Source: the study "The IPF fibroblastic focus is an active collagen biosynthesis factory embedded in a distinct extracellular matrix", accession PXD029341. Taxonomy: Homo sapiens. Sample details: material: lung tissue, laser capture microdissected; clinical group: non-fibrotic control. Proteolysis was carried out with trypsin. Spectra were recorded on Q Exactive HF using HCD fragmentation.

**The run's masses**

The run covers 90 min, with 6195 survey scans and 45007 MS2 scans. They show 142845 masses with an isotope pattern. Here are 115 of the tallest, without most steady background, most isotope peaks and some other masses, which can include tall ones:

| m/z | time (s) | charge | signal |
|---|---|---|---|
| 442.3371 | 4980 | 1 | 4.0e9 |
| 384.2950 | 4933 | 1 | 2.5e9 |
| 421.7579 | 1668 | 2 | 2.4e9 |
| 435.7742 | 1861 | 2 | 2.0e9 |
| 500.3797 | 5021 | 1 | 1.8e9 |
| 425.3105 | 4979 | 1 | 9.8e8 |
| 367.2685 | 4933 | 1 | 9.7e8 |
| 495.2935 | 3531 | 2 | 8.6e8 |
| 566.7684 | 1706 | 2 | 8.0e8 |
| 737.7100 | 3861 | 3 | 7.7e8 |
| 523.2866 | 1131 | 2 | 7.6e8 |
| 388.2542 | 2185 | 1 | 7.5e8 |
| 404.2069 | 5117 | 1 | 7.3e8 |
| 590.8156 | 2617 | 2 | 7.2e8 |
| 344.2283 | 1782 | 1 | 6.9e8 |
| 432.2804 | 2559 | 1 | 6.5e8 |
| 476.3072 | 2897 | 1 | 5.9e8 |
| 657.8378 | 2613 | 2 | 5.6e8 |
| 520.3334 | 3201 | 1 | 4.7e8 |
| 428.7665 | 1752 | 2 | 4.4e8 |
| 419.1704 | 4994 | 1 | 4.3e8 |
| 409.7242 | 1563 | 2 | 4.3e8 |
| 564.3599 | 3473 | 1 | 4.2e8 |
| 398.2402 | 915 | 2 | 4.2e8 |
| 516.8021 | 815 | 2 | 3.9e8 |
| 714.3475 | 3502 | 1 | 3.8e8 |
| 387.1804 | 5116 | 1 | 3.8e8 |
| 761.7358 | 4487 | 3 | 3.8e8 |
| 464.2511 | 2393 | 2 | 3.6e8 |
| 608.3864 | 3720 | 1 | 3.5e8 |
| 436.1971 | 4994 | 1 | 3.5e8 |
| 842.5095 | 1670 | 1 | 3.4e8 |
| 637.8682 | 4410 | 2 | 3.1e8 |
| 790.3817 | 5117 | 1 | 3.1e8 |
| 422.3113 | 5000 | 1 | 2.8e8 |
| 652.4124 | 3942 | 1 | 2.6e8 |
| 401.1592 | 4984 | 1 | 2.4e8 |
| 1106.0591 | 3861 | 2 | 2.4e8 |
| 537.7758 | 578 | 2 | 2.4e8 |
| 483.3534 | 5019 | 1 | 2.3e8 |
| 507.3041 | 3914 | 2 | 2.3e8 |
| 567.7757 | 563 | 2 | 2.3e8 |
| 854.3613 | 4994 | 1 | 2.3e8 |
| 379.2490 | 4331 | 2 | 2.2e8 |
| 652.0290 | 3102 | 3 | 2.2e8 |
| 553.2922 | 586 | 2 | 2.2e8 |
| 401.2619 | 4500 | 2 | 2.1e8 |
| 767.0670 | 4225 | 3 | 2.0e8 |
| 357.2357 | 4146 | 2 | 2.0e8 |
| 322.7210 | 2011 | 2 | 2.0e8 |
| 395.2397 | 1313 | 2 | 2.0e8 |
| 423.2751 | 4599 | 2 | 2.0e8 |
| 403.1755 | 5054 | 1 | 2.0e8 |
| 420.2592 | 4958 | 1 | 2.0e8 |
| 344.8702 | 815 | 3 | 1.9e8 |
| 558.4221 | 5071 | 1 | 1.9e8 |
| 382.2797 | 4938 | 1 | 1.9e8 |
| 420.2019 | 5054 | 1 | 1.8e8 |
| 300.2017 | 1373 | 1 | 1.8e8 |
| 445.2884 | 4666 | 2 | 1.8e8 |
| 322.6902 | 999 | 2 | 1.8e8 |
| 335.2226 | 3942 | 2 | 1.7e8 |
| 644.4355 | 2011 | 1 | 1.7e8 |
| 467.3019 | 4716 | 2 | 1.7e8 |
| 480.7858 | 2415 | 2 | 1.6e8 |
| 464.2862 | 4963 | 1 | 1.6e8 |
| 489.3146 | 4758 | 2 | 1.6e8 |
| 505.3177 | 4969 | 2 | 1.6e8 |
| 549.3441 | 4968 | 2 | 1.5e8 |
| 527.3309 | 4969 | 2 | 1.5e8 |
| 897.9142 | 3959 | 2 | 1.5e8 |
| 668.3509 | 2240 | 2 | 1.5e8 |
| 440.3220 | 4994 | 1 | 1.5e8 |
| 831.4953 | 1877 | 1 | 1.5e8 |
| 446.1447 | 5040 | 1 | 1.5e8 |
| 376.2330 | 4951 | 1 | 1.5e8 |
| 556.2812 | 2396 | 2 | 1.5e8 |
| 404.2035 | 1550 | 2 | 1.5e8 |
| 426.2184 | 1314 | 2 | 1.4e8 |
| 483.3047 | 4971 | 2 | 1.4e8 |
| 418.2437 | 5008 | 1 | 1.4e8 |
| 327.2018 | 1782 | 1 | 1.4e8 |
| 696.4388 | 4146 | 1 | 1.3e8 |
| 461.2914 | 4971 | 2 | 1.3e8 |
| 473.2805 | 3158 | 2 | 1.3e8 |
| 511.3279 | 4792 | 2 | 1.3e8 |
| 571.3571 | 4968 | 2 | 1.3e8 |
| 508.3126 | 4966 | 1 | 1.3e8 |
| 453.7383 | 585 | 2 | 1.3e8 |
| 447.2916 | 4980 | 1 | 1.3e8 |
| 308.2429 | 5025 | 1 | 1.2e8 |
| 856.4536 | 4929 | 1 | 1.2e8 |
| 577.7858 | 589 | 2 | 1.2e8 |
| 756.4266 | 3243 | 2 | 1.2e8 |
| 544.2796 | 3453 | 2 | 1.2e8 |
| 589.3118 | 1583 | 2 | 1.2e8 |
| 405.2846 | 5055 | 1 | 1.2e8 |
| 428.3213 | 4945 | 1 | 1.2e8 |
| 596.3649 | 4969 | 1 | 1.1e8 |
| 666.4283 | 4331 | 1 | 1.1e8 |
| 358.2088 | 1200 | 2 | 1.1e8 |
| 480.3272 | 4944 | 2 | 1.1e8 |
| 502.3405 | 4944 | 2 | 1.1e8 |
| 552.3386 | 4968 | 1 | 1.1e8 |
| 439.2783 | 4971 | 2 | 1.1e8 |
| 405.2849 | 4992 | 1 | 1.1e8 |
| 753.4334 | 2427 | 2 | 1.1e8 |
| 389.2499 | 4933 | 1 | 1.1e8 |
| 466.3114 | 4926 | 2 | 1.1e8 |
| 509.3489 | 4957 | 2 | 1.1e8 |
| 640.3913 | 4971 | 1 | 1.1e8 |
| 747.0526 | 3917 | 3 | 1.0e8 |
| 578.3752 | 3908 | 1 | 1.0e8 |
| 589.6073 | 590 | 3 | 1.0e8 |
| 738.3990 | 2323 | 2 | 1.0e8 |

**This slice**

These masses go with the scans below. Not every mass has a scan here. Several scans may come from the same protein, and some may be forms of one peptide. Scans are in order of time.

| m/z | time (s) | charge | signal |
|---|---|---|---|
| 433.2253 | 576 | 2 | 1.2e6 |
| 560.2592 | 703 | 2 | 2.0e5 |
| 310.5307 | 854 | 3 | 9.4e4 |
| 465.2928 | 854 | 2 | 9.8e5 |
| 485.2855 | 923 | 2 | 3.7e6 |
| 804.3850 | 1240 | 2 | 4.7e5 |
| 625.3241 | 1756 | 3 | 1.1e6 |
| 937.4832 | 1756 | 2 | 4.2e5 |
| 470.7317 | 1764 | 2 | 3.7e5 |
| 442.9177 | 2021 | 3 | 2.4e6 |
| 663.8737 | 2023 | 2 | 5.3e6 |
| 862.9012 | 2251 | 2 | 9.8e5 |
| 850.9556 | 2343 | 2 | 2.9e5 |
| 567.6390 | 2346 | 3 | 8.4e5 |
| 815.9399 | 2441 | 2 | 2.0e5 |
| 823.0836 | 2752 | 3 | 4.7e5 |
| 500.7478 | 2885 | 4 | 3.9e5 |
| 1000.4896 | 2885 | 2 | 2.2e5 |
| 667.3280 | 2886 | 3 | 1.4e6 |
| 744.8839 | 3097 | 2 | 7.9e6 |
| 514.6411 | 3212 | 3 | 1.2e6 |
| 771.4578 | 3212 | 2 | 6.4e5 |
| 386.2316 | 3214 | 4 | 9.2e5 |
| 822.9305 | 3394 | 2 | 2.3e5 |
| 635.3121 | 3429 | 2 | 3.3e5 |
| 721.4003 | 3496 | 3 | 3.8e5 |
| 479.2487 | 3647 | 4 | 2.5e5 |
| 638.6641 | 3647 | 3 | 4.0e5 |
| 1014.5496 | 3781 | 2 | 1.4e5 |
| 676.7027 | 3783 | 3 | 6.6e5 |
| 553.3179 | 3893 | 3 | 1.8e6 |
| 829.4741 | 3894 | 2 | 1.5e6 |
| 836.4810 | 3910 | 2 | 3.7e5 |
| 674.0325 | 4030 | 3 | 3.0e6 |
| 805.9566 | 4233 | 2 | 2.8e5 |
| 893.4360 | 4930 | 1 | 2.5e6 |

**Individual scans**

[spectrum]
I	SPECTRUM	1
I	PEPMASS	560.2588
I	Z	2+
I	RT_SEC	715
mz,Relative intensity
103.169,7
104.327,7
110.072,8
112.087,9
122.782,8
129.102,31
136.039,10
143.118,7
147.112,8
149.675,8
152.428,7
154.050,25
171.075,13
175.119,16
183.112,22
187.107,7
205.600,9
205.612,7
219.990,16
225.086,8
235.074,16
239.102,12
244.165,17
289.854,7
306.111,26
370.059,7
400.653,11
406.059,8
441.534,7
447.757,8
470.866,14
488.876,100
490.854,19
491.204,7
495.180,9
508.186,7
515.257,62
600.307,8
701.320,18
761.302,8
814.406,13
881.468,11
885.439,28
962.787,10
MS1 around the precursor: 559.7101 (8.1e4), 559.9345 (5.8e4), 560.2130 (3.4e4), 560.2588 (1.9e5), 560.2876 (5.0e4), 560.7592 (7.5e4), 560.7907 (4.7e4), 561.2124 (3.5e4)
Likeliest peptide: SM[Oxidation]ALADPENR, almost certain
From: Beta-1-syntrophin (SNTB1, Q13884)
Peak labels:
Imm-R-NH3	112.087
b_2-CH4SO	171.075
y_1	175.119
b_2	235.074
b_3	306.111
y_4	515.257
y_6	701.320
y_7	814.406
y_8	885.439

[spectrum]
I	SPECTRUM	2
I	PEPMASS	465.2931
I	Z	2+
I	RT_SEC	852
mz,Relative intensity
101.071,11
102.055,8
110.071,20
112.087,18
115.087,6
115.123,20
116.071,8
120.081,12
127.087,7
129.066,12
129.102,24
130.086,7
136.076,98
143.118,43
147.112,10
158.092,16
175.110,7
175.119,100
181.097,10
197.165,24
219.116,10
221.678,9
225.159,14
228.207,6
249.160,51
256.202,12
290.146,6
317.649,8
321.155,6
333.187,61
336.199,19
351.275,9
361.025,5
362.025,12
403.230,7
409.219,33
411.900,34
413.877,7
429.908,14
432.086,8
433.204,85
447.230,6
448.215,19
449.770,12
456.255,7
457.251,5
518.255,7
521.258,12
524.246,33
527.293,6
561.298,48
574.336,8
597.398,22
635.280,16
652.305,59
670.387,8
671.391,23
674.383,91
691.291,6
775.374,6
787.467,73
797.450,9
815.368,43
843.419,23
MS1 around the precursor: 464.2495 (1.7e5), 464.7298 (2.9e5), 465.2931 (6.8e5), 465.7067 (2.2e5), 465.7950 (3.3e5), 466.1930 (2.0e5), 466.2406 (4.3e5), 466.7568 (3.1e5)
Likeliest peptide: K[Methyl]LILDSAR, highly likely
From: Transketolase (TKT, P29401)
Peak labels:
Imm-R-NH3	112.087
a_1	115.123
y_1-NH3	158.092
y_1	175.119
a_2	228.207
b_2	256.202
y_3	333.187
b_3-H2O	351.275
y_4	448.215
y_5	561.298
b_5	597.398
y_6	674.383
y_7	787.467

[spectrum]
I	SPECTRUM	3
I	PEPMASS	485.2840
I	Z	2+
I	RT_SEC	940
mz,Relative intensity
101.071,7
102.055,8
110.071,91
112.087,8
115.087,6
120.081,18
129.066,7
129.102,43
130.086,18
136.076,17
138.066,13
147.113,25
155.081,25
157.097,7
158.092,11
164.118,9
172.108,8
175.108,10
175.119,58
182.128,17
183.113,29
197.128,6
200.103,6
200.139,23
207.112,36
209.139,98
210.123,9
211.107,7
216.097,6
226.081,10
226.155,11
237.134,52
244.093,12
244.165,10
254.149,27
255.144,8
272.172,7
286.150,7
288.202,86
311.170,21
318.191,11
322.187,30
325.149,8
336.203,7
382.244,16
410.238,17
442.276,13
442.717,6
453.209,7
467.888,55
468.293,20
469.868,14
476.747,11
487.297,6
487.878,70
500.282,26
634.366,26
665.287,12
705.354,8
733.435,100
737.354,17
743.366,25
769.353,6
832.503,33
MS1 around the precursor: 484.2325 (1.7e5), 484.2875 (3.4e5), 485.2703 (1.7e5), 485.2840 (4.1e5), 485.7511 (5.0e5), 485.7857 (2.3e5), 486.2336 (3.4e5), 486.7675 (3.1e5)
Likeliest peptide: HVVFIAQR, almost certain
From: Small ribosomal subunit protein eS7 (RPS7, P62081)
Peak labels:
Imm-Q	101.071
Imm-H	110.071
Imm-R-NH3	112.087
Imm-F	120.081
y_1-NH3	158.092
y_1	175.119
a_2	209.139
b_2	237.134
y_2-NH3	286.150
b_3-H2O	318.191
b_3	336.203
y_4	487.297
y_5	634.366
y_6	733.435
y_7	832.503

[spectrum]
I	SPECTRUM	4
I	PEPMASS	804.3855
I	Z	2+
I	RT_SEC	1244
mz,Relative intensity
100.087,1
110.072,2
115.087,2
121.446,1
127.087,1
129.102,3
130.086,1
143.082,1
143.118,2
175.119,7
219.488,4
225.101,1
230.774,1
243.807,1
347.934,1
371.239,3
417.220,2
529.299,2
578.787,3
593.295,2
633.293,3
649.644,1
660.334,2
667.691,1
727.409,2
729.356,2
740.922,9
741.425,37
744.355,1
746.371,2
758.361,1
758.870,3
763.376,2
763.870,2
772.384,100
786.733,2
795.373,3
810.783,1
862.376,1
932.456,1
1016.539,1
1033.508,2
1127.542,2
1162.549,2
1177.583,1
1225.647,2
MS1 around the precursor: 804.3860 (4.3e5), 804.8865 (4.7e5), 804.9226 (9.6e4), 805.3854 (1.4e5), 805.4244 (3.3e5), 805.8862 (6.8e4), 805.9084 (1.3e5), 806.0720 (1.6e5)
Likeliest peptide: AAM[Oxidation]RETWLSENQR, highly likely
From: Spectrin beta chain, non-erythrocytic 1 (SPTBN1, Q01082) (or a close relative)
Peak labels:
a_2	115.087
b_2	143.082
y_1	175.119
y_3	417.220
y_5	633.293
y_6-NH3	729.356
y_6	746.371
precursor-CH4SO^2	772.384
precursor-H2O^2	795.373
b_7	862.376
y_7	932.456
y_8	1033.508
b_10-CH4SO	1127.542
y_9	1162.549

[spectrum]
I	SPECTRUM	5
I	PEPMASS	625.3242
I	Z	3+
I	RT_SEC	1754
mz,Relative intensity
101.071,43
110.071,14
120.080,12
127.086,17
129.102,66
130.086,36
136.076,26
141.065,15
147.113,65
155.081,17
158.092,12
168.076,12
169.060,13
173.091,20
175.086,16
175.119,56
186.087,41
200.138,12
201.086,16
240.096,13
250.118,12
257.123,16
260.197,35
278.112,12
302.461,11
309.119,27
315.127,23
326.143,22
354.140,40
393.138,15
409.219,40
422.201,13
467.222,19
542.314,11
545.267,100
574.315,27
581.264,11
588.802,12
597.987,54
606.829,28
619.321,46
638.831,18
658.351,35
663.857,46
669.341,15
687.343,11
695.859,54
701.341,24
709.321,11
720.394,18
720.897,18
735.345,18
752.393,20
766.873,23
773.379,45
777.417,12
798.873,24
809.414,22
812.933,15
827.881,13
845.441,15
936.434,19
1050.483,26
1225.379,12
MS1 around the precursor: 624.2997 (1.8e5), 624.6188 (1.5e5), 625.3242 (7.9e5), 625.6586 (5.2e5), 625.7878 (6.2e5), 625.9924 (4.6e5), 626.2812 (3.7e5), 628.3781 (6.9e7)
Likeliest peptide: QGANINEIRQM[Oxidation]SGAQIK, almost certain
From: Poly(rC)-binding protein 1 (PCBP1, Q15365)
Peak labels:
a_1	101.071
y_1-H2O	129.102
y_1-NH3	130.086
y_1	147.113
a_2	158.092
b_2-H2O	168.076
b_2-NH3	169.060
b_2	186.087
b_3-NH3	240.096
b_3	257.123
y_2	260.197
b_4-NH3	354.140
b_5-NH3	467.222
y_10-CH4SO^2	542.314
y_10^2	574.315
b_6-NH3	581.264
precursor-H2O^3	619.321
y_11^2	638.831
y_12-CH4SO^2	663.857
y_12-NH3^2	687.343
y_12^2	695.859
b_7-H2O	709.321
b_14-NH3^2	735.345
y_13^2	752.393
y_14-CH4SO^2	777.417
b_15-H2O^2	798.873
y_14^2	809.414
Apparently also in the isolation window: AENYDIPSADR/2 at m/z 625.79, with y_1 175.119, b_2 201.086, b_3 315.127, y_5 545.267, y_6 658.351, y_7 773.379, y_8 936.434, y_9 1050.483

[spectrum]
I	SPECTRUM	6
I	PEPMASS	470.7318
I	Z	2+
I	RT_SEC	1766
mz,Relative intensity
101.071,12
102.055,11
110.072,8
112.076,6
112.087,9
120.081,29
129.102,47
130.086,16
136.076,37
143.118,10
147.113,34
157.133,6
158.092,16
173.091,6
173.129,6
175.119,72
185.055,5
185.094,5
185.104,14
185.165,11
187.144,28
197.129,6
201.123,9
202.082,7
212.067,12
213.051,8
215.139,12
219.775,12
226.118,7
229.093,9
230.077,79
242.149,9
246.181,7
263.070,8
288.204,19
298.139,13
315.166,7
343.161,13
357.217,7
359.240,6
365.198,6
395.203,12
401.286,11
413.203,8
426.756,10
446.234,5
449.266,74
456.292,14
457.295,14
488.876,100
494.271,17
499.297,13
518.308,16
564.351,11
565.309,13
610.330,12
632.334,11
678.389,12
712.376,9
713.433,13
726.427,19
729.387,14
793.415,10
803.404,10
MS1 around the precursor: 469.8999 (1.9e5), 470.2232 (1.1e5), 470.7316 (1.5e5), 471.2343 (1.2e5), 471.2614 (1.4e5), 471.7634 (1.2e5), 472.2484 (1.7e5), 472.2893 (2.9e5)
Likeliest peptide: M[Oxidation]DNYLIR, almost certain
From: Cell surface hyaluronidase CEMIP2 (CEMIP2, Q9UHN6)
Peak labels:
Imm-R-NH3	112.087
Imm-Y	136.076
y_1-NH3	158.092
y_1	175.119
b_2	263.070
y_2	288.204
y_3	401.286
y_4	564.351
y_5	678.389
y_6	793.415

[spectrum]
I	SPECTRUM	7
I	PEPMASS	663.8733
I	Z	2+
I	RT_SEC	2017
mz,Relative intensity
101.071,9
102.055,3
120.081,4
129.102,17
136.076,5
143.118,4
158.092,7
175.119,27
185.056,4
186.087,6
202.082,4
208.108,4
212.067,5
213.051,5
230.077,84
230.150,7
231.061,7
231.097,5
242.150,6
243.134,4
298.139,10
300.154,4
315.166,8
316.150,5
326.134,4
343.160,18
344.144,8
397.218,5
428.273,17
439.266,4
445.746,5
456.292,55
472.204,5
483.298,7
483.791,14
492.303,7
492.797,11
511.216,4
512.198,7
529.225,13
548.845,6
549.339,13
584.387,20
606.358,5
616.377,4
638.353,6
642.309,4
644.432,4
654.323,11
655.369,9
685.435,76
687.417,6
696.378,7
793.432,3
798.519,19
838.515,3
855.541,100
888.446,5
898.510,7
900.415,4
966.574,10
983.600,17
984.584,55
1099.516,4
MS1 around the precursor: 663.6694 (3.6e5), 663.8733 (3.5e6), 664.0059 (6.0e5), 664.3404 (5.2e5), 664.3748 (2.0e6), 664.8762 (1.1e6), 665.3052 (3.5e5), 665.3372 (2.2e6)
Likeliest peptide: SPSALSPTQVAIR, highly likely
From: Isoform 2 of 5-hydroxytryptamine receptor 3D (HTR3D, Q70Z44-2)
Peak labels:
Imm-Q	101.071
y_1-NH3	158.092
y_1	175.119
a_4	315.166
b_4	343.160
y_9-H2O^2	483.791
y_9^2	492.797
precursor-NH3^2	655.369
y_6	687.417
y_9-H2O	966.574
y_9	984.584

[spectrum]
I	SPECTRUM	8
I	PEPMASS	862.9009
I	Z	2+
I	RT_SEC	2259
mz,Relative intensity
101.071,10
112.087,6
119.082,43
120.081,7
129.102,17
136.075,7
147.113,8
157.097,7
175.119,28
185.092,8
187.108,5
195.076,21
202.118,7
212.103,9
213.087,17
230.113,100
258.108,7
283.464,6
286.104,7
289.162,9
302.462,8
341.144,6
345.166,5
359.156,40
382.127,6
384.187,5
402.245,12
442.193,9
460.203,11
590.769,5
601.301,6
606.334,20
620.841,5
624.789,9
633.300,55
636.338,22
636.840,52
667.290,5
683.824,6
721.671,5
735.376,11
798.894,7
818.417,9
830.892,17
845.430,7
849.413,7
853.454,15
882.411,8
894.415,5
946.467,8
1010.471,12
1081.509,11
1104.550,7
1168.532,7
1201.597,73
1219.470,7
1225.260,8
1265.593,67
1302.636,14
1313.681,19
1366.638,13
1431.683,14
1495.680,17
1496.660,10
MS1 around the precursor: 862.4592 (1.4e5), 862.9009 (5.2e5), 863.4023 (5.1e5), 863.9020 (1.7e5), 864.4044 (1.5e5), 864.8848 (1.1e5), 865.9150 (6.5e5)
Likeliest peptide: TQETPSAQM[Oxidation]EGFLNR, almost certain
From: Spectrin beta chain, non-erythrocytic 1 (SPTBN1, Q01082)
Peak labels:
Imm-Q	101.071
Imm-R-NH3	112.087
Imm-F	120.081
int(PS-CO)	157.097
y_1	175.119
int(PS)	185.092
a_2	202.118
b_2-H2O	212.103
b_2-NH3	213.087
b_2	230.113
int(QE)	258.108
y_2	289.162
b_3-H2O	341.144
b_3	359.156
int(PSAQ)	384.187
y_3	402.245
b_4-H2O	442.193
b_4	460.203
y_11-CH4SO^2	601.301
y_5	606.334
y_11-NH3^2	624.789
y_11^2	633.300
y_12^2	683.824
y_6	735.376
y_7-CH4SO	818.417
y_7	882.411
y_8-CH4SO	946.467
y_8	1010.471
y_9	1081.509
y_10	1168.532
y_11-CH4SO	1201.597
y_11	1265.593
y_12-CH4SO	1302.636
y_12	1366.638
y_13-CH4SO	1431.683
y_13	1495.680

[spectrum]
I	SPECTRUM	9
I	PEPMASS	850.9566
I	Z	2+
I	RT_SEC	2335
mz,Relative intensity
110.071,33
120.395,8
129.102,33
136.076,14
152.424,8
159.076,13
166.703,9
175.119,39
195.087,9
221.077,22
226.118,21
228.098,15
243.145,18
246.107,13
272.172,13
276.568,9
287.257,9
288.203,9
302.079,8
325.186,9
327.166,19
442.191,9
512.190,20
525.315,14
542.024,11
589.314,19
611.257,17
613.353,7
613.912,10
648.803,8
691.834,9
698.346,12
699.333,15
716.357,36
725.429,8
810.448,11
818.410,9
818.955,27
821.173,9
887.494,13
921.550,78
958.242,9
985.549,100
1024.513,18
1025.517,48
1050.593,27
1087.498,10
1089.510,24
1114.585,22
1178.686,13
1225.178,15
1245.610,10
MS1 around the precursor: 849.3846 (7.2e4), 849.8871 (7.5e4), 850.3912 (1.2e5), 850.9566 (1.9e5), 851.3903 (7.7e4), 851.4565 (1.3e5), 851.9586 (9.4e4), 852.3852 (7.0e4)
Likeliest peptide: SASVNKEPVSLPGIM[Oxidation]R, highly likely
From: LIM domain only protein 7 (LMO7, Q8WWI1)
Peak labels:
b_2	159.076
y_1	175.119
b_3-H2O	228.098
b_3	246.107
b_4-H2O	327.166
b_5-NH3	442.191
y_5-CH4SO	525.315
y_5	589.314
b_7-H2O	698.346
b_7-NH3	699.333
b_7	716.357
y_7-CH4SO	725.429
precursor-CH4SO^2	818.955
y_9-CH4SO	921.550
y_9	985.549
y_10-CH4SO	1050.593
y_10	1114.585
y_11-CH4SO	1178.686

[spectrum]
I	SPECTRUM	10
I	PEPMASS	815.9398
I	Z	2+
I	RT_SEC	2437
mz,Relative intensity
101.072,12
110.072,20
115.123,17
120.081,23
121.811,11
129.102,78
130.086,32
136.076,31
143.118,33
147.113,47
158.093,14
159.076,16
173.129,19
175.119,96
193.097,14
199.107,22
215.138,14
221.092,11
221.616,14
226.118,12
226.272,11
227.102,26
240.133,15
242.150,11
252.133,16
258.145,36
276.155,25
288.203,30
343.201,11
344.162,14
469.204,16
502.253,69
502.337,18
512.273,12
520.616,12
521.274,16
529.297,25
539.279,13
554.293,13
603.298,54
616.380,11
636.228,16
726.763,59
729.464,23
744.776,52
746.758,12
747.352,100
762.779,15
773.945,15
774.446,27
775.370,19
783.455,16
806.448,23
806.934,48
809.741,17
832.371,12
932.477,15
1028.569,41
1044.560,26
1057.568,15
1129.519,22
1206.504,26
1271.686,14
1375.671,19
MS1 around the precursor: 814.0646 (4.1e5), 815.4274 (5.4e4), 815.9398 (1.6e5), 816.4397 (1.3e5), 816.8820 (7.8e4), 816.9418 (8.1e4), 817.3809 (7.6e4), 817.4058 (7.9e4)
Likeliest peptide: K[Methyl]IFVGGLSPDTPEEK, highly likely
From: Heterogeneous nuclear ribonucleoprotein D0 (HNRNPD, Q14103)
Peak labels:
a_1	115.123
Imm-F	120.081
y_1-H2O	129.102
y_1-NH3	130.086
y_1	147.113
y_2-H2O	258.145
y_2	276.155
y_4	502.253
b_4	502.337
y_5	603.298
b_6	616.380
b_7	729.464
precursor-H2O^2	806.934
b_10	1028.569
y_13	1375.671

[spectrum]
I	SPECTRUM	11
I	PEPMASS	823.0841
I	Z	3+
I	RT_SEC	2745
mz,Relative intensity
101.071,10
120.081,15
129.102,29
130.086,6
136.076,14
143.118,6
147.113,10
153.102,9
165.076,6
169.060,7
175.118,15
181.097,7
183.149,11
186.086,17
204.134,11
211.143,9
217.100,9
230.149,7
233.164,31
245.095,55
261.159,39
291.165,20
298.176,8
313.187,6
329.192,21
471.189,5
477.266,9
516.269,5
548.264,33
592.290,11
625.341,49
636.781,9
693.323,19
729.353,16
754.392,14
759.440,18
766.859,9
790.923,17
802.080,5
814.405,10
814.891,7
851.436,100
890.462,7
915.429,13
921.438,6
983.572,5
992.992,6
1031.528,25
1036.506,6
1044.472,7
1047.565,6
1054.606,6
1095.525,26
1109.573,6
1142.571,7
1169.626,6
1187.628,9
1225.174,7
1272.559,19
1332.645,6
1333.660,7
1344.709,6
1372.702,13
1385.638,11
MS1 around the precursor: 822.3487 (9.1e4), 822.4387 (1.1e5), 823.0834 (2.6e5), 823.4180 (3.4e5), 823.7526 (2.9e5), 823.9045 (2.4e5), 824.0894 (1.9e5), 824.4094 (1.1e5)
Likeliest peptide: GQPLSPEK[Methyl]YVTSAPM[Oxidation]PEPQAPGR, less likely or GQPLSPE[Methyl]KYVTSAPM[Oxidation]PEPQAPGR, less likely
The doubt is over which residue is modified.
From: Immunoglobulin heavy constant mu (IGHM, P01871), if the peptide is right
Peak labels for the first candidate:
Imm-Q	101.071
Imm-Y	136.076
b_2-NH3	169.060
y_1	175.118
b_2	186.086
int(PLS)	298.176
y_3	329.192
int(PM[Oxidation]PE)	471.189
y_10-CH4SO^2	516.269
y_10^2	548.264
y_6	625.341
y_8	851.436
y_18^2	992.992
y_10-CH4SO	1031.528
y_19^2	1036.506
y_10	1095.525
a_13	1344.709
b_13	1372.702

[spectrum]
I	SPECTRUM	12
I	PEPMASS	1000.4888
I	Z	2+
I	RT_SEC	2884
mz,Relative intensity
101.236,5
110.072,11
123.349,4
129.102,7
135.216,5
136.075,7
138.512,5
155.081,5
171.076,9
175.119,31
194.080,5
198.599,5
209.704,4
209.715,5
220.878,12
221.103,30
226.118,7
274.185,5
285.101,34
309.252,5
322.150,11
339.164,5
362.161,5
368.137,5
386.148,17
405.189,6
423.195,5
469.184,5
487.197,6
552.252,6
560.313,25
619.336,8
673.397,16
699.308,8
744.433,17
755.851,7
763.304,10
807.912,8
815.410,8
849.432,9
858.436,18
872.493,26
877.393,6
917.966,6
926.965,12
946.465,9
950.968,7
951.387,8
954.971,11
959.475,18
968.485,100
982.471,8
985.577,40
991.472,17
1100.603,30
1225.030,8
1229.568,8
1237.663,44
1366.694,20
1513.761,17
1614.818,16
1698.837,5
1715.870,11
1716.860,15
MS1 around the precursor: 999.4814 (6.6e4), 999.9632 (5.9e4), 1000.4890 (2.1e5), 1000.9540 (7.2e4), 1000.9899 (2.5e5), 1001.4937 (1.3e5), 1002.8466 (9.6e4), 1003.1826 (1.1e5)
Likeliest peptide: M[Oxidation]HTTFEHDIQALGTQVR, almost certain
From: Spectrin beta chain, non-erythrocytic 1 (SPTBN1, Q01082)
Peak labels:
Imm-H	110.072
y_1	175.119
b_2-CH4SO	221.103
y_2	274.185
b_2	285.101
b_3-CH4SO	322.150
b_3-H2O	368.137
b_3	386.148
b_4-CH4SO	423.195
b_4-H2O	469.184
b_4	487.197
y_5	560.313
y_11^2	619.336
y_6	673.397
b_6-CH4SO	699.308
y_7	744.433
b_6	763.304
y_14^2	807.912
y_15-H2O^2	849.432
y_15^2	858.436
y_8	872.493
y_16-H2O^2	917.966
y_16^2	926.965
b_8-CH4SO	951.387
precursor-CH4SO^2	968.485
y_9	985.577
precursor-H2O^2	991.472
y_10	1100.603
y_11	1237.663
y_12	1366.694
y_13	1513.761
y_14	1614.818
y_15-NH3	1698.837
y_15	1715.870
y_15+i	1716.860

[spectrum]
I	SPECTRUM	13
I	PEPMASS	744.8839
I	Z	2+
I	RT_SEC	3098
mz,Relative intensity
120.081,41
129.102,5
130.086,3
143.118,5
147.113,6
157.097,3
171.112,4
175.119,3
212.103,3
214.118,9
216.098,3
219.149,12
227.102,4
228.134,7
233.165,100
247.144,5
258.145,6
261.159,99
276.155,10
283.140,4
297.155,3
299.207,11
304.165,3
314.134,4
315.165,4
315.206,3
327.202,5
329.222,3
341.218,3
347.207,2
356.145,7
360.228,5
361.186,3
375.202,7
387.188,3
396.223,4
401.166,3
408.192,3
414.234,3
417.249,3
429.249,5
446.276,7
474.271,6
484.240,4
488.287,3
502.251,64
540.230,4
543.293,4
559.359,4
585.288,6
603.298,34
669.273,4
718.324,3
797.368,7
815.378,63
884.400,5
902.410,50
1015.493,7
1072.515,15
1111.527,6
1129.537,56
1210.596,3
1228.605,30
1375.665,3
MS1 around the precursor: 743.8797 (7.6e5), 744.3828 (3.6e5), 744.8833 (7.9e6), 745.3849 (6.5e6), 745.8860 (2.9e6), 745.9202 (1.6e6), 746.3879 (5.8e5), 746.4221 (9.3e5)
Against scan 10, the neutral mass is about 142.11 Da lighter. Shared peaks include that scan's y_1, y_2, y_4, y_5 and y_13. Shifted by that mass: scan 10's b_4 to 360.228 (b_3 here), b_6 to 474.271 (b_5 here).
Likeliest peptide: IFVGGLSPDTPEEK, almost certain
From: Heterogeneous nuclear ribonucleoprotein D0 (HNRNPD, Q14103)
Peak labels:
Imm-F	120.081
y_1-H2O	129.102
y_1-NH3	130.086
int(GL-CO)	143.118
y_1	147.113
int(VG)	157.097
int(GL)	171.112
int(VGG)	214.118
int(FV-CO)	219.149
int(PE)	227.102
int(GGL)	228.134
a_2	233.165
int(FV)	247.144
y_2-H2O	258.145
b_2	261.159
y_2	276.155
int(FVG)	304.165
int(PDT)	314.134
int(GGLS)	315.165
int(VGGL)	327.202
int(PEE)	356.145
b_3	360.228
int(FVGG)	361.186
y_3-H2O	387.188
int(SPDT)	401.166
y_7^2	408.192
b_4	417.249
a_5	446.276
b_5	474.271
y_4-H2O	484.240
y_4	502.251
int(PDTPE)	540.230
y_5-H2O	585.288
y_5	603.298
int(PDTPEE)	669.273
y_6	718.324
y_7-H2O	797.368
y_7	815.378
y_8-H2O	884.400
y_8	902.410
y_9	1015.493
y_10	1072.515
y_11-H2O	1111.527
y_11	1129.537
y_12-H2O	1210.596
y_12	1228.605
y_13	1375.665

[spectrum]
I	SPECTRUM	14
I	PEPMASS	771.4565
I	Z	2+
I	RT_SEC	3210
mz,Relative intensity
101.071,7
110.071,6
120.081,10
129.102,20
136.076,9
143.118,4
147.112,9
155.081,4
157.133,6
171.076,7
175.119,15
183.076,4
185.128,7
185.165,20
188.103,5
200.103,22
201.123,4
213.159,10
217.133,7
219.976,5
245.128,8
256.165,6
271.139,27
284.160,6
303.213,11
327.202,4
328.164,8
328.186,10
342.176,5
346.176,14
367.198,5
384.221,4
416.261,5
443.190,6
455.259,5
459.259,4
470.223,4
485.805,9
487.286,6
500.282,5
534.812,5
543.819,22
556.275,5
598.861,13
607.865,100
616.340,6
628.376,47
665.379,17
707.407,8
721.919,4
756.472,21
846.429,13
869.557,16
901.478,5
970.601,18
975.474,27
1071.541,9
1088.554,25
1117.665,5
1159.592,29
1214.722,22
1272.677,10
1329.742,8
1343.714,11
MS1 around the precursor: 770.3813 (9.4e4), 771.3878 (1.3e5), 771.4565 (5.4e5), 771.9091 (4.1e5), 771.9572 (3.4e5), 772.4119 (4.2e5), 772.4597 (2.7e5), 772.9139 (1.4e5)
Likeliest peptide: VLDPFTIKPLDRK, almost certain
From: Transketolase (TKT, P29401)
Peak labels:
Imm-F	120.081
y_1-H2O	129.102
y_1	147.112
a_2	185.165
b_2	213.159
int(PF-CO)	217.133
int(PF)	245.128
y_2	303.213
int(PFT-H2O)	328.164
b_3	328.186
int(PFT)	346.176
int(PFTI)	459.259
y_8^2	485.805
y_10-H2O^2	598.861
y_10^2	607.865
y_5	628.376
y_11^2	665.379
y_12^2	721.919
y_6	756.472
y_7	869.557
y_8	970.601
y_9	1117.665
y_10	1214.722
y_11	1329.742
Apparently also in the isolation window: AQALAIETEAELQR/2 at m/z 771.91, with y_1 175.119, b_2 200.103, b_3 271.139, b_4 384.221, y_3 416.261, b_5 455.259, y_5 616.340, y_7 846.429, y_8 975.474, y_9 1088.554, y_10 1159.592, y_11 1272.677, y_12 1343.714

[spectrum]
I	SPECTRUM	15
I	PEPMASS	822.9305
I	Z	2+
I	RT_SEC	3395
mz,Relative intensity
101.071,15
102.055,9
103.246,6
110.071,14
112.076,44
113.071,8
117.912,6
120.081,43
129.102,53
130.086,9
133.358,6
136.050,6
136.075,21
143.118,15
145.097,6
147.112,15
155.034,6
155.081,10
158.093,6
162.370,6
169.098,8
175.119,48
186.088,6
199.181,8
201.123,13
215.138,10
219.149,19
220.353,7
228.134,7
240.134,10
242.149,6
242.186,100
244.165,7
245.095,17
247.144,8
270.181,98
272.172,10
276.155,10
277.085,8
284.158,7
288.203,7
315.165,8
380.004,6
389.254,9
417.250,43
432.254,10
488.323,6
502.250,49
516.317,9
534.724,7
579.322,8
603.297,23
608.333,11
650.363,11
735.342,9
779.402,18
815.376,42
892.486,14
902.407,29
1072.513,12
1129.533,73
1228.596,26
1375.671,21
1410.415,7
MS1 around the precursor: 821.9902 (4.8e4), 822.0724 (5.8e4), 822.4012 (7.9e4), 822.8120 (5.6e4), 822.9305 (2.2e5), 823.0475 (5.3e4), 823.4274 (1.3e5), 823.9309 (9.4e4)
Relative to scan 10, this peptide measures about 13.98 Da heavier. The peaks in common include that scan's y_1, y_2, y_4, y_5 and y_13. Moved by the same mass: scan 10's b_4 to 516.317.
Likeliest peptide: K[Formyl]IFVGGLSPDTPEEK, highly likely
From: Heterogeneous nuclear ribonucleoprotein D0 (HNRNPD, Q14103)
Peak labels:
Imm-E	102.055
Imm-F	120.081
a_1	129.102
y_1-NH3	130.086
y_1	147.112
int(LS)	201.123
int(FV-CO)	219.149
int(GGL)	228.134
a_2	242.186
int(FV)	247.144
b_2	270.181
y_2	276.155
int(GGLS)	315.165
a_3	389.254
b_3	417.250
a_4	488.323
y_4	502.250
b_4	516.317
y_5	603.297
y_7	815.376
y_8	902.407
y_10	1072.513
y_11	1129.533
y_12	1228.596
y_13	1375.671

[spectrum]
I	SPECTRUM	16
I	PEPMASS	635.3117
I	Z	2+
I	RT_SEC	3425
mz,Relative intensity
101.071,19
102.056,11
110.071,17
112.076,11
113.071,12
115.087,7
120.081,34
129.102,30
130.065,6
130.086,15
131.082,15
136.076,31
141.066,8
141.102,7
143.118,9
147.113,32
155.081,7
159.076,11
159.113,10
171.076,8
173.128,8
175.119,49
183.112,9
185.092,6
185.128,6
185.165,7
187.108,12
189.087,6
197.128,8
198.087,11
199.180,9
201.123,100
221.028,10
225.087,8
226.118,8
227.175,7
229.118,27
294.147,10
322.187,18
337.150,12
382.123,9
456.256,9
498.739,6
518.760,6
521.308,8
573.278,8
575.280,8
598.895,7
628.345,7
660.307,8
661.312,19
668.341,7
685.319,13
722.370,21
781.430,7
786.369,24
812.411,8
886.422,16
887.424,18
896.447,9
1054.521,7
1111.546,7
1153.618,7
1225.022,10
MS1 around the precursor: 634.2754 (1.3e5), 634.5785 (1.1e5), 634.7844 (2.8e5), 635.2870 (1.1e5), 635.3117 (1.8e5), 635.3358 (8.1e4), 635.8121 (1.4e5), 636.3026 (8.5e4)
Likeliest peptide: GTGGTDLM[Oxidation]NFLK, almost certain
From: Indoleamine 2,3-dioxygenase 1 (IDO1, P14902)
Peak labels:
Imm-F	120.081
y_1-H2O	129.102
y_1-NH3	130.086
a_2	131.082
b_2-H2O	141.066
y_1	147.113
b_2	159.076
b_3-H2O	198.087
y_9-H2O^2	518.760
y_4	521.308
y_5	668.341
b_8-CH4SO	685.319
y_6	781.430
y_7	896.447
y_9	1054.521
y_10	1111.546

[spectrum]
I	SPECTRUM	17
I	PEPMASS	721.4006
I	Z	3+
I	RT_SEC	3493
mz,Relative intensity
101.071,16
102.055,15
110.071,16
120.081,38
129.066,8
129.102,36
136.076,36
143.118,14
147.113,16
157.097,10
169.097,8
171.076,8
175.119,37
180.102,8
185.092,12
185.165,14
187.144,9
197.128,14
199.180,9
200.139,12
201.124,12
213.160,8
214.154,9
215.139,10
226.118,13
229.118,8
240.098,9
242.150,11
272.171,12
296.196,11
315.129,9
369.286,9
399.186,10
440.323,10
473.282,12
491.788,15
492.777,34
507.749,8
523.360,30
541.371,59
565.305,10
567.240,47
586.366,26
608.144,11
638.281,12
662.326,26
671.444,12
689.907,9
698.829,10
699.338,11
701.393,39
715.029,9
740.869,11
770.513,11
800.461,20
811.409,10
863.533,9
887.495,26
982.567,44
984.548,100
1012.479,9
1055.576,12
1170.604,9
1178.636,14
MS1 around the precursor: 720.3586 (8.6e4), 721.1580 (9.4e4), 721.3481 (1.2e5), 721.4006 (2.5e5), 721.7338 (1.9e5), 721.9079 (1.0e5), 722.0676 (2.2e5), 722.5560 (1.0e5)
Likeliest peptide: K[Methyl]ILATPPQEDAPSVDIANIR, more likely than not
From: Transketolase (TKT, P29401), if the peptide is right
Peak labels:
Imm-Q	101.071
Imm-E	102.055
int(PS-CO)	157.097
int(AP)	169.097
y_1	175.119
int(PS)	185.092
int(DI-CO)	201.124
int(PQ)	226.118
int(DI)	229.118
b_3	369.286
int(PSVD)	399.186
b_4	440.323
y_4	473.282
y_9^2	492.777
b_5-H2O	523.360
b_5	541.371
int(PPQED)	567.240
y_5	586.366
int(PPQEDA)	638.281
y_6	701.393
y_7	800.461
y_15^2	811.409
b_8	863.533
y_8	887.495
y_9	984.548
y_10	1055.576
y_11	1170.604
b_11	1178.636

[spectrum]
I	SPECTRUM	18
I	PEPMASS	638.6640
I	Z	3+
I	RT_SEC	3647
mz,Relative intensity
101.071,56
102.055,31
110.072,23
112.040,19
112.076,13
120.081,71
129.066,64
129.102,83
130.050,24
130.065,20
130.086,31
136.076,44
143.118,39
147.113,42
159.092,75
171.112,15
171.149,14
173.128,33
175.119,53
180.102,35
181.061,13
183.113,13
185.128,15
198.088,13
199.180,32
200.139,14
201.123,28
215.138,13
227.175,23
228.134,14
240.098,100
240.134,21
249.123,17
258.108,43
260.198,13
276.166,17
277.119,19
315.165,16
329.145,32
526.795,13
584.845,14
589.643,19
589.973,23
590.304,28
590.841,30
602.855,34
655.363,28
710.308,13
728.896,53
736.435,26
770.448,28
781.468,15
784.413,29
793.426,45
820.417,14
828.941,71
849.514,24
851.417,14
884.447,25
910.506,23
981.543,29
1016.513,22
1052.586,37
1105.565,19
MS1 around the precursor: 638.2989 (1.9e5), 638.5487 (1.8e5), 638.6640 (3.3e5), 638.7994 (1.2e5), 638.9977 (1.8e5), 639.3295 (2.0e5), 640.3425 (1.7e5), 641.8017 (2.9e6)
Likeliest peptide: [Acetyl]-SQAEFEKAAEEVRHLK, almost certain
From: Acyl-CoA-binding protein (DBI, P07108)
Peak labels:
Imm-Q	101.071
a_1	102.055
Imm-H	110.072
Imm-F	120.081
y_1-H2O	129.102
b_1	130.050
y_1-NH3	130.086
y_1	147.113
int(KA)	200.139
b_2-H2O	240.098
int(EF-CO)	249.123
b_2	258.108
y_2	260.198
int(EF)	277.119
b_3	329.145
y_9^2	526.795
y_10^2	590.841
y_11^2	655.363
y_12^2	728.896
y_6	781.468
y_13-H2O^2	784.413
y_13^2	793.426
y_14-NH3^2	820.417
y_14^2	828.941
b_15^2	884.447
y_7	910.506
y_8	981.543
y_9	1052.586

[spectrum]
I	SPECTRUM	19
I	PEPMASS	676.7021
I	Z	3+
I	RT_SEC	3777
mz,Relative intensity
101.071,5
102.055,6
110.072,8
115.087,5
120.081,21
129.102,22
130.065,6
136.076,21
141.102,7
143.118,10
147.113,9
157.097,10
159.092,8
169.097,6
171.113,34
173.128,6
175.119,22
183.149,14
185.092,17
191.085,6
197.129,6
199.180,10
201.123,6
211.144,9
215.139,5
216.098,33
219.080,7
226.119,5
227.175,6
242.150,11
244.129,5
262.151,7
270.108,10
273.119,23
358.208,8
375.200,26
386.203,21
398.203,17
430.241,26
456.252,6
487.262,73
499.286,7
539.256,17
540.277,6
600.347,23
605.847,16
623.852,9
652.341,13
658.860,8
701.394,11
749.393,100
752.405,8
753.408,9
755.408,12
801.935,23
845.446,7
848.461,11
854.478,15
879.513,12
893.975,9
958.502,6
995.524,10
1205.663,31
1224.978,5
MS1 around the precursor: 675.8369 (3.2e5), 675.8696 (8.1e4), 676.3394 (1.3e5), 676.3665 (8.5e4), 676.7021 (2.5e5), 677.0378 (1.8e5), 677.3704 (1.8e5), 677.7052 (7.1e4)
Likeliest peptide: LGAPSPGDKPIFVPLSNYR, almost certain
From: Napsin-A (NAPSA, O96009)
Peak labels:
Imm-F	120.081
Imm-Y	136.076
int(AP-CO)	141.102
a_2	143.118
int(PS-CO)	157.097
int(AP)	169.097
b_2	171.113
int(LS-CO)	173.128
y_1	175.119
int(PI-CO)	183.149
int(PS)	185.092
int(VP)	197.129
int(LS)	201.123
int(PI)	211.144
int(GAP)	226.119
b_3	242.150
int(DK)	244.129
int(PGD)	270.108
y_6^2	375.200
int(PGDK)	398.203
y_4	539.256
y_5	652.341
y_6	749.393
y_13^2	753.408
y_14^2	801.935
y_15^2	845.446
y_7	848.461
y_16^2	893.975
y_8	995.524
y_10	1205.663

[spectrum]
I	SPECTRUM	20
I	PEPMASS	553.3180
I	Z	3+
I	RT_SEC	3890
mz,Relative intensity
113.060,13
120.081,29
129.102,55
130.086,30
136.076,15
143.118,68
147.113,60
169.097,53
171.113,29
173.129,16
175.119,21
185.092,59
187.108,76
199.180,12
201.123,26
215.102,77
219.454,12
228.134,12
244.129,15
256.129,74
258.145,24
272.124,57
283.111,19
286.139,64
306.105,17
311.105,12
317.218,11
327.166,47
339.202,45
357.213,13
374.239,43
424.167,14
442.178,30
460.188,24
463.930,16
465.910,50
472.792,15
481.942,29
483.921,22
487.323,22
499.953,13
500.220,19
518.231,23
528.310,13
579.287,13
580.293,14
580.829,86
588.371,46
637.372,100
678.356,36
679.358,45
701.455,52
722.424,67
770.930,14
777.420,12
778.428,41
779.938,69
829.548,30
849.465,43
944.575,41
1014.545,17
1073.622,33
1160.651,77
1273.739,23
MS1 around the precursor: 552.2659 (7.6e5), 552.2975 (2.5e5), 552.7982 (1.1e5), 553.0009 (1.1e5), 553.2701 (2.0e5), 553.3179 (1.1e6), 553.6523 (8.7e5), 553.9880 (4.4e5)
Likeliest peptide: VDGILSEDKLTIGGIK, almost certain
From: Napsin-A (NAPSA, O96009)
Peak labels:
y_1-H2O	129.102
y_1-NH3	130.086
int(GI-CO)	143.118
y_1	147.113
int(GI)	171.113
int(LS-CO)	173.129
a_2	187.108
int(LS)	201.123
b_2	215.102
int(IGG)	228.134
a_3	244.129
b_3	272.124
int(DGI)	286.139
y_3	317.218
y_4-NH3	357.213
y_4	374.239
y_9^2	472.792
y_5	487.323
y_10-H2O^2	528.310
y_11^2	580.829
y_6	588.371
y_12^2	637.372
y_7	701.455
y_14^2	722.424
y_15-H2O^2	770.930
y_15^2	779.938
y_8	829.548
y_9	944.575
y_10	1073.622
y_11	1160.651
y_12	1273.739

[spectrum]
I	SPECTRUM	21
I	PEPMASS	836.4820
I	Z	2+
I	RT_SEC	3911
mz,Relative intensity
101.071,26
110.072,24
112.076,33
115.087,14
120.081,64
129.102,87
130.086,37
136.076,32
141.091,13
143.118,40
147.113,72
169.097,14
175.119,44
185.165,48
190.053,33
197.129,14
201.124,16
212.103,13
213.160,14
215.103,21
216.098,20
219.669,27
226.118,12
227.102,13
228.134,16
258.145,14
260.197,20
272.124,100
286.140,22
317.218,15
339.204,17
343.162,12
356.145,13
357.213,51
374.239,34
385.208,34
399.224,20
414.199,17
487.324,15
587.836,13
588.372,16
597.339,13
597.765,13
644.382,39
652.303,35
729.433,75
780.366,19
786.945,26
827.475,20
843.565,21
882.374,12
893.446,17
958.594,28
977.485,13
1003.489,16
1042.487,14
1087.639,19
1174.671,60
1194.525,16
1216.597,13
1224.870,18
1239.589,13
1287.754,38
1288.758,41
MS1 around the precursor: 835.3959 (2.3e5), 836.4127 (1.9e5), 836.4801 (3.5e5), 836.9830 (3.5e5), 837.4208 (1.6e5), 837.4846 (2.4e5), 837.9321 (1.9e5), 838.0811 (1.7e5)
Compared with scan 20, this peptide measures about 14.02 Da heavier. Recurring here: scan 20's b_2, b_3, y_1, y_3, y_4, y_5 and y_6. Shifted by that mass, divided by the ion's charge: that scan's y_8 to 843.565, y_9 to 958.594, y_10 to 1087.639, y_11 to 1174.671, y_11^2 to 587.836.
Likeliest peptide: VDGILSEDK[Methyl]LTIGGIK, highly likely
From: Napsin-A (NAPSA, O96009)
Peak labels:
y_1-H2O	129.102
y_1-NH3	130.086
y_1	147.113
int(LS)	201.124
b_2	215.103
int(IGG)	228.134
int(DK[Methyl])	258.145
y_2	260.197
b_3	272.124
int(DGI)	286.140
y_3	317.218
y_4-NH3	357.213
y_4	374.239
b_4	385.208
int(DGIL)	399.224
y_5	487.324
y_11^2	587.836
y_6	588.372
y_12^2	644.382
y_14^2	729.433
y_15^2	786.945
precursor-H2O^2	827.475
y_8	843.565
y_9	958.594
y_10	1087.639
y_11	1174.671
y_12	1287.754
y_12+i	1288.758

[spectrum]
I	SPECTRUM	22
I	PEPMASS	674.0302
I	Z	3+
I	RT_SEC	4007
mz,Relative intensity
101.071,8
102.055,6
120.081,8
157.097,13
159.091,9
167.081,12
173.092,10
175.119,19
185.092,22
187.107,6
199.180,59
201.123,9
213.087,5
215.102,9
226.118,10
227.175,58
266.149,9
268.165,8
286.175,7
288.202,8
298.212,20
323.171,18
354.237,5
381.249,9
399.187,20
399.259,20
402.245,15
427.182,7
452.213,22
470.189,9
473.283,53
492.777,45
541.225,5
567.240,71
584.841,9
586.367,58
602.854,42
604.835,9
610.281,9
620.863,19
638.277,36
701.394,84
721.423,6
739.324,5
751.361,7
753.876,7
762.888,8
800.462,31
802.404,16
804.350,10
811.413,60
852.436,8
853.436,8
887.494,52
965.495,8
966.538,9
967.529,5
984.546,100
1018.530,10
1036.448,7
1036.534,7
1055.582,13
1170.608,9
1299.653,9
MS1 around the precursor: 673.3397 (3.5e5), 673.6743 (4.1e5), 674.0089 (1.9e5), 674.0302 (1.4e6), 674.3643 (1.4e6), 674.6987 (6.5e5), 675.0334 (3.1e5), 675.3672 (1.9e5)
Likeliest peptide: ILATPPQEDAPSVDIANIR, almost certain
From: Transketolase (TKT, P29401)
Peak labels:
Imm-Q	101.071
Imm-E	102.055
int(PS-CO)	157.097
int(PS-H2O)	167.081
int(AT)	173.092
y_1	175.119
int(PS)	185.092
int(SV)	187.107
a_2	199.180
int(VD)	215.102
int(PQ)	226.118
b_2	227.175
int(LAT-H2O)	268.165
int(LAT)	286.175
y_2	288.202
b_3	298.212
int(PPQ)	323.171
b_4-H2O	381.249
int(PSVD)	399.187
b_4	399.259
y_3	402.245
int(PPQE)	452.213
int(PQED)	470.189
y_4	473.283
y_9^2	492.777
int(PQEDA)	541.225
int(PPQED)	567.240
y_5	586.367
int(PPQEDA)	638.277
y_6	701.394
b_7	721.423
y_14-H2O^2	753.876
y_14^2	762.888
y_7	800.462
y_15-H2O^2	802.404
y_15^2	811.413
y_8	887.494
b_9	965.495
y_9-H2O	966.538
y_9-NH3	967.529
y_9	984.546
b_10	1036.534
y_10	1055.582
y_11	1170.608
y_12	1299.653

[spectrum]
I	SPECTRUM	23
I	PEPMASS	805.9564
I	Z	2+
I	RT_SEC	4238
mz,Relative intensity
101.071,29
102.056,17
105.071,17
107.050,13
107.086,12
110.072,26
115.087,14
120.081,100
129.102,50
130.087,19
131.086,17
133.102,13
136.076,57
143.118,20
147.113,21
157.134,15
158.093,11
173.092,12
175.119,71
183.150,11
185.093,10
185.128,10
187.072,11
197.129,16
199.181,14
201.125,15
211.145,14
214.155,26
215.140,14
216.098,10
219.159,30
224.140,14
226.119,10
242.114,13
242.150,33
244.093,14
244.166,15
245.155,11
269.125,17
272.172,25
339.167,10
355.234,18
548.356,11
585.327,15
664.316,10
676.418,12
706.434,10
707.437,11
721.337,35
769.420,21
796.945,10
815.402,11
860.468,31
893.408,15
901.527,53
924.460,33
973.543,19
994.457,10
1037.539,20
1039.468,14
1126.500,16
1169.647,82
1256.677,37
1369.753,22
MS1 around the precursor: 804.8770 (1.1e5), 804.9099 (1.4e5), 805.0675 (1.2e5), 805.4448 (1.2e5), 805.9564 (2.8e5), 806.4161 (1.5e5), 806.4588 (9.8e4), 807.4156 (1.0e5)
Likeliest peptide: QLLSPGNPQGAFLIR, almost certain
From: Tyrosine-protein kinase Fgr (FGR, P09769)
Peak labels:
a_1	101.071
Imm-F	120.081
y_1-NH3	158.093
y_1	175.119
a_2	214.155
b_2-H2O	224.140
int(SPG)	242.114
b_2	242.150
int(PGN)	269.125
b_3	355.234
y_4	548.356
y_11^2	585.327
y_6	676.418
precursor-H2O^2	796.945
y_8	901.527
y_11	1169.647
y_12	1256.677
y_13	1369.753

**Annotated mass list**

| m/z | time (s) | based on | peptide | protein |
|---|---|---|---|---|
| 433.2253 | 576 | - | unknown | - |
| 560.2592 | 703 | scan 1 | SM[Oxidation]ALADPENR | SNTB1 |
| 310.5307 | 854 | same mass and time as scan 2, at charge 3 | K[Methyl]LILDSAR | TKT |
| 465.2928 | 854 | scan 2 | K[Methyl]LILDSAR | TKT |
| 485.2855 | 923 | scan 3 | HVVFIAQR | RPS7 |
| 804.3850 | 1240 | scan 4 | AAM[Oxidation]RETWLSENQR | SPTBN1 (or a close relative) |
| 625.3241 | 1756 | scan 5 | QGANINEIRQM[Oxidation]SGAQIK | PCBP1 |
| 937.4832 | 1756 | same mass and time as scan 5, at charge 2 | QGANINEIRQM[Oxidation]SGAQIK | PCBP1 |
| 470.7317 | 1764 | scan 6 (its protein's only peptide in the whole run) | M[Oxidation]DNYLIR | CEMIP2 (rests on one peptide) |
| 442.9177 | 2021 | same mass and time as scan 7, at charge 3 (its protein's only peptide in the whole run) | SPSALSPTQVAIR | HTR3D (rests on one peptide) |
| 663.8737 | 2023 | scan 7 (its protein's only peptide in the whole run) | SPSALSPTQVAIR | HTR3D (rests on one peptide) |
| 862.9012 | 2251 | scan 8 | TQETPSAQM[Oxidation]EGFLNR | SPTBN1 |
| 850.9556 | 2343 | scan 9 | SASVNKEPVSLPGIM[Oxidation]R | LMO7 |
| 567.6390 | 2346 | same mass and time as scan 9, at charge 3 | SASVNKEPVSLPGIM[Oxidation]R | LMO7 |
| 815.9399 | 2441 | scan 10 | K[Methyl]IFVGGLSPDTPEEK | HNRNPD |
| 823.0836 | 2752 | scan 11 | GQPLSPEK[Methyl]YVTSAPM[Oxidation]PEPQAPGR (only a guess) | IGHM, if the peptide is right |
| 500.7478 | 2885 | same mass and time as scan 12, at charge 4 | M[Oxidation]HTTFEHDIQALGTQVR | SPTBN1 |
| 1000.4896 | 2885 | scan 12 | M[Oxidation]HTTFEHDIQALGTQVR | SPTBN1 |
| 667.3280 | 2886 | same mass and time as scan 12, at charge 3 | M[Oxidation]HTTFEHDIQALGTQVR | SPTBN1 |
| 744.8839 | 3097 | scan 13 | IFVGGLSPDTPEEK | HNRNPD |
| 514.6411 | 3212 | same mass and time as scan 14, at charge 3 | VLDPFTIKPLDRK | TKT |
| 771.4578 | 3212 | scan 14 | VLDPFTIKPLDRK | TKT |
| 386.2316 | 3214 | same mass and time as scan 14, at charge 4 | VLDPFTIKPLDRK | TKT |
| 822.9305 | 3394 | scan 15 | K[Formyl]IFVGGLSPDTPEEK | HNRNPD |
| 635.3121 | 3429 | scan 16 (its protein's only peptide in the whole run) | GTGGTDLM[Oxidation]NFLK | IDO1 (rests on one peptide) |
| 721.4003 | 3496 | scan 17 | K[Methyl]ILATPPQEDAPSVDIANIR (uncertain) | TKT, if the peptide is right |
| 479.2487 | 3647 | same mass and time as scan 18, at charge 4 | [Acetyl]-SQAEFEKAAEEVRHLK | DBI |
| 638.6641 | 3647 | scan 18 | [Acetyl]-SQAEFEKAAEEVRHLK | DBI |
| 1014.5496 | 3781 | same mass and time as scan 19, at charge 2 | LGAPSPGDKPIFVPLSNYR | NAPSA |
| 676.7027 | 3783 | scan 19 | LGAPSPGDKPIFVPLSNYR | NAPSA |
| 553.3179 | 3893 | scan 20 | VDGILSEDKLTIGGIK | NAPSA |
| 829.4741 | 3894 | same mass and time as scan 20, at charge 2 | VDGILSEDKLTIGGIK | NAPSA |
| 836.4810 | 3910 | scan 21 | VDGILSEDK[Methyl]LTIGGIK | NAPSA |
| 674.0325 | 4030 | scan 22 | ILATPPQEDAPSVDIANIR | TKT |
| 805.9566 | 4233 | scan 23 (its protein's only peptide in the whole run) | QLLSPGNPQGAFLIR | FGR (rests on one peptide) |
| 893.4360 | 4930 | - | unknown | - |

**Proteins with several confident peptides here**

- Scans 2, 14 and 22: 3 peptides of Transketolase (TKT, P29401). These scans cover residues 284-302 and 531-550 of its 623 residues. Scan 17 may belong here too.
- Scans 4, 8 and 12: 3 peptides of Spectrin beta chain, non-erythrocytic 1 (SPTBN1, Q01082). These scans cover residues 431-443, 1845-1861 and 2192-2206 of its 2364 residues. 1 of the peptides could also come from a close relative.
- Scans 10, 13 and 15: 2 peptides of Heterogeneous nuclear ribonucleoprotein D0 (HNRNPD, Q14103). These scans cover residues 183-197 of its 355 residues.
- Scans 19, 20 and 21: 2 peptides of Napsin-A (NAPSA, O96009). These scans cover residues 56-74 and 146-161 of its 420 residues.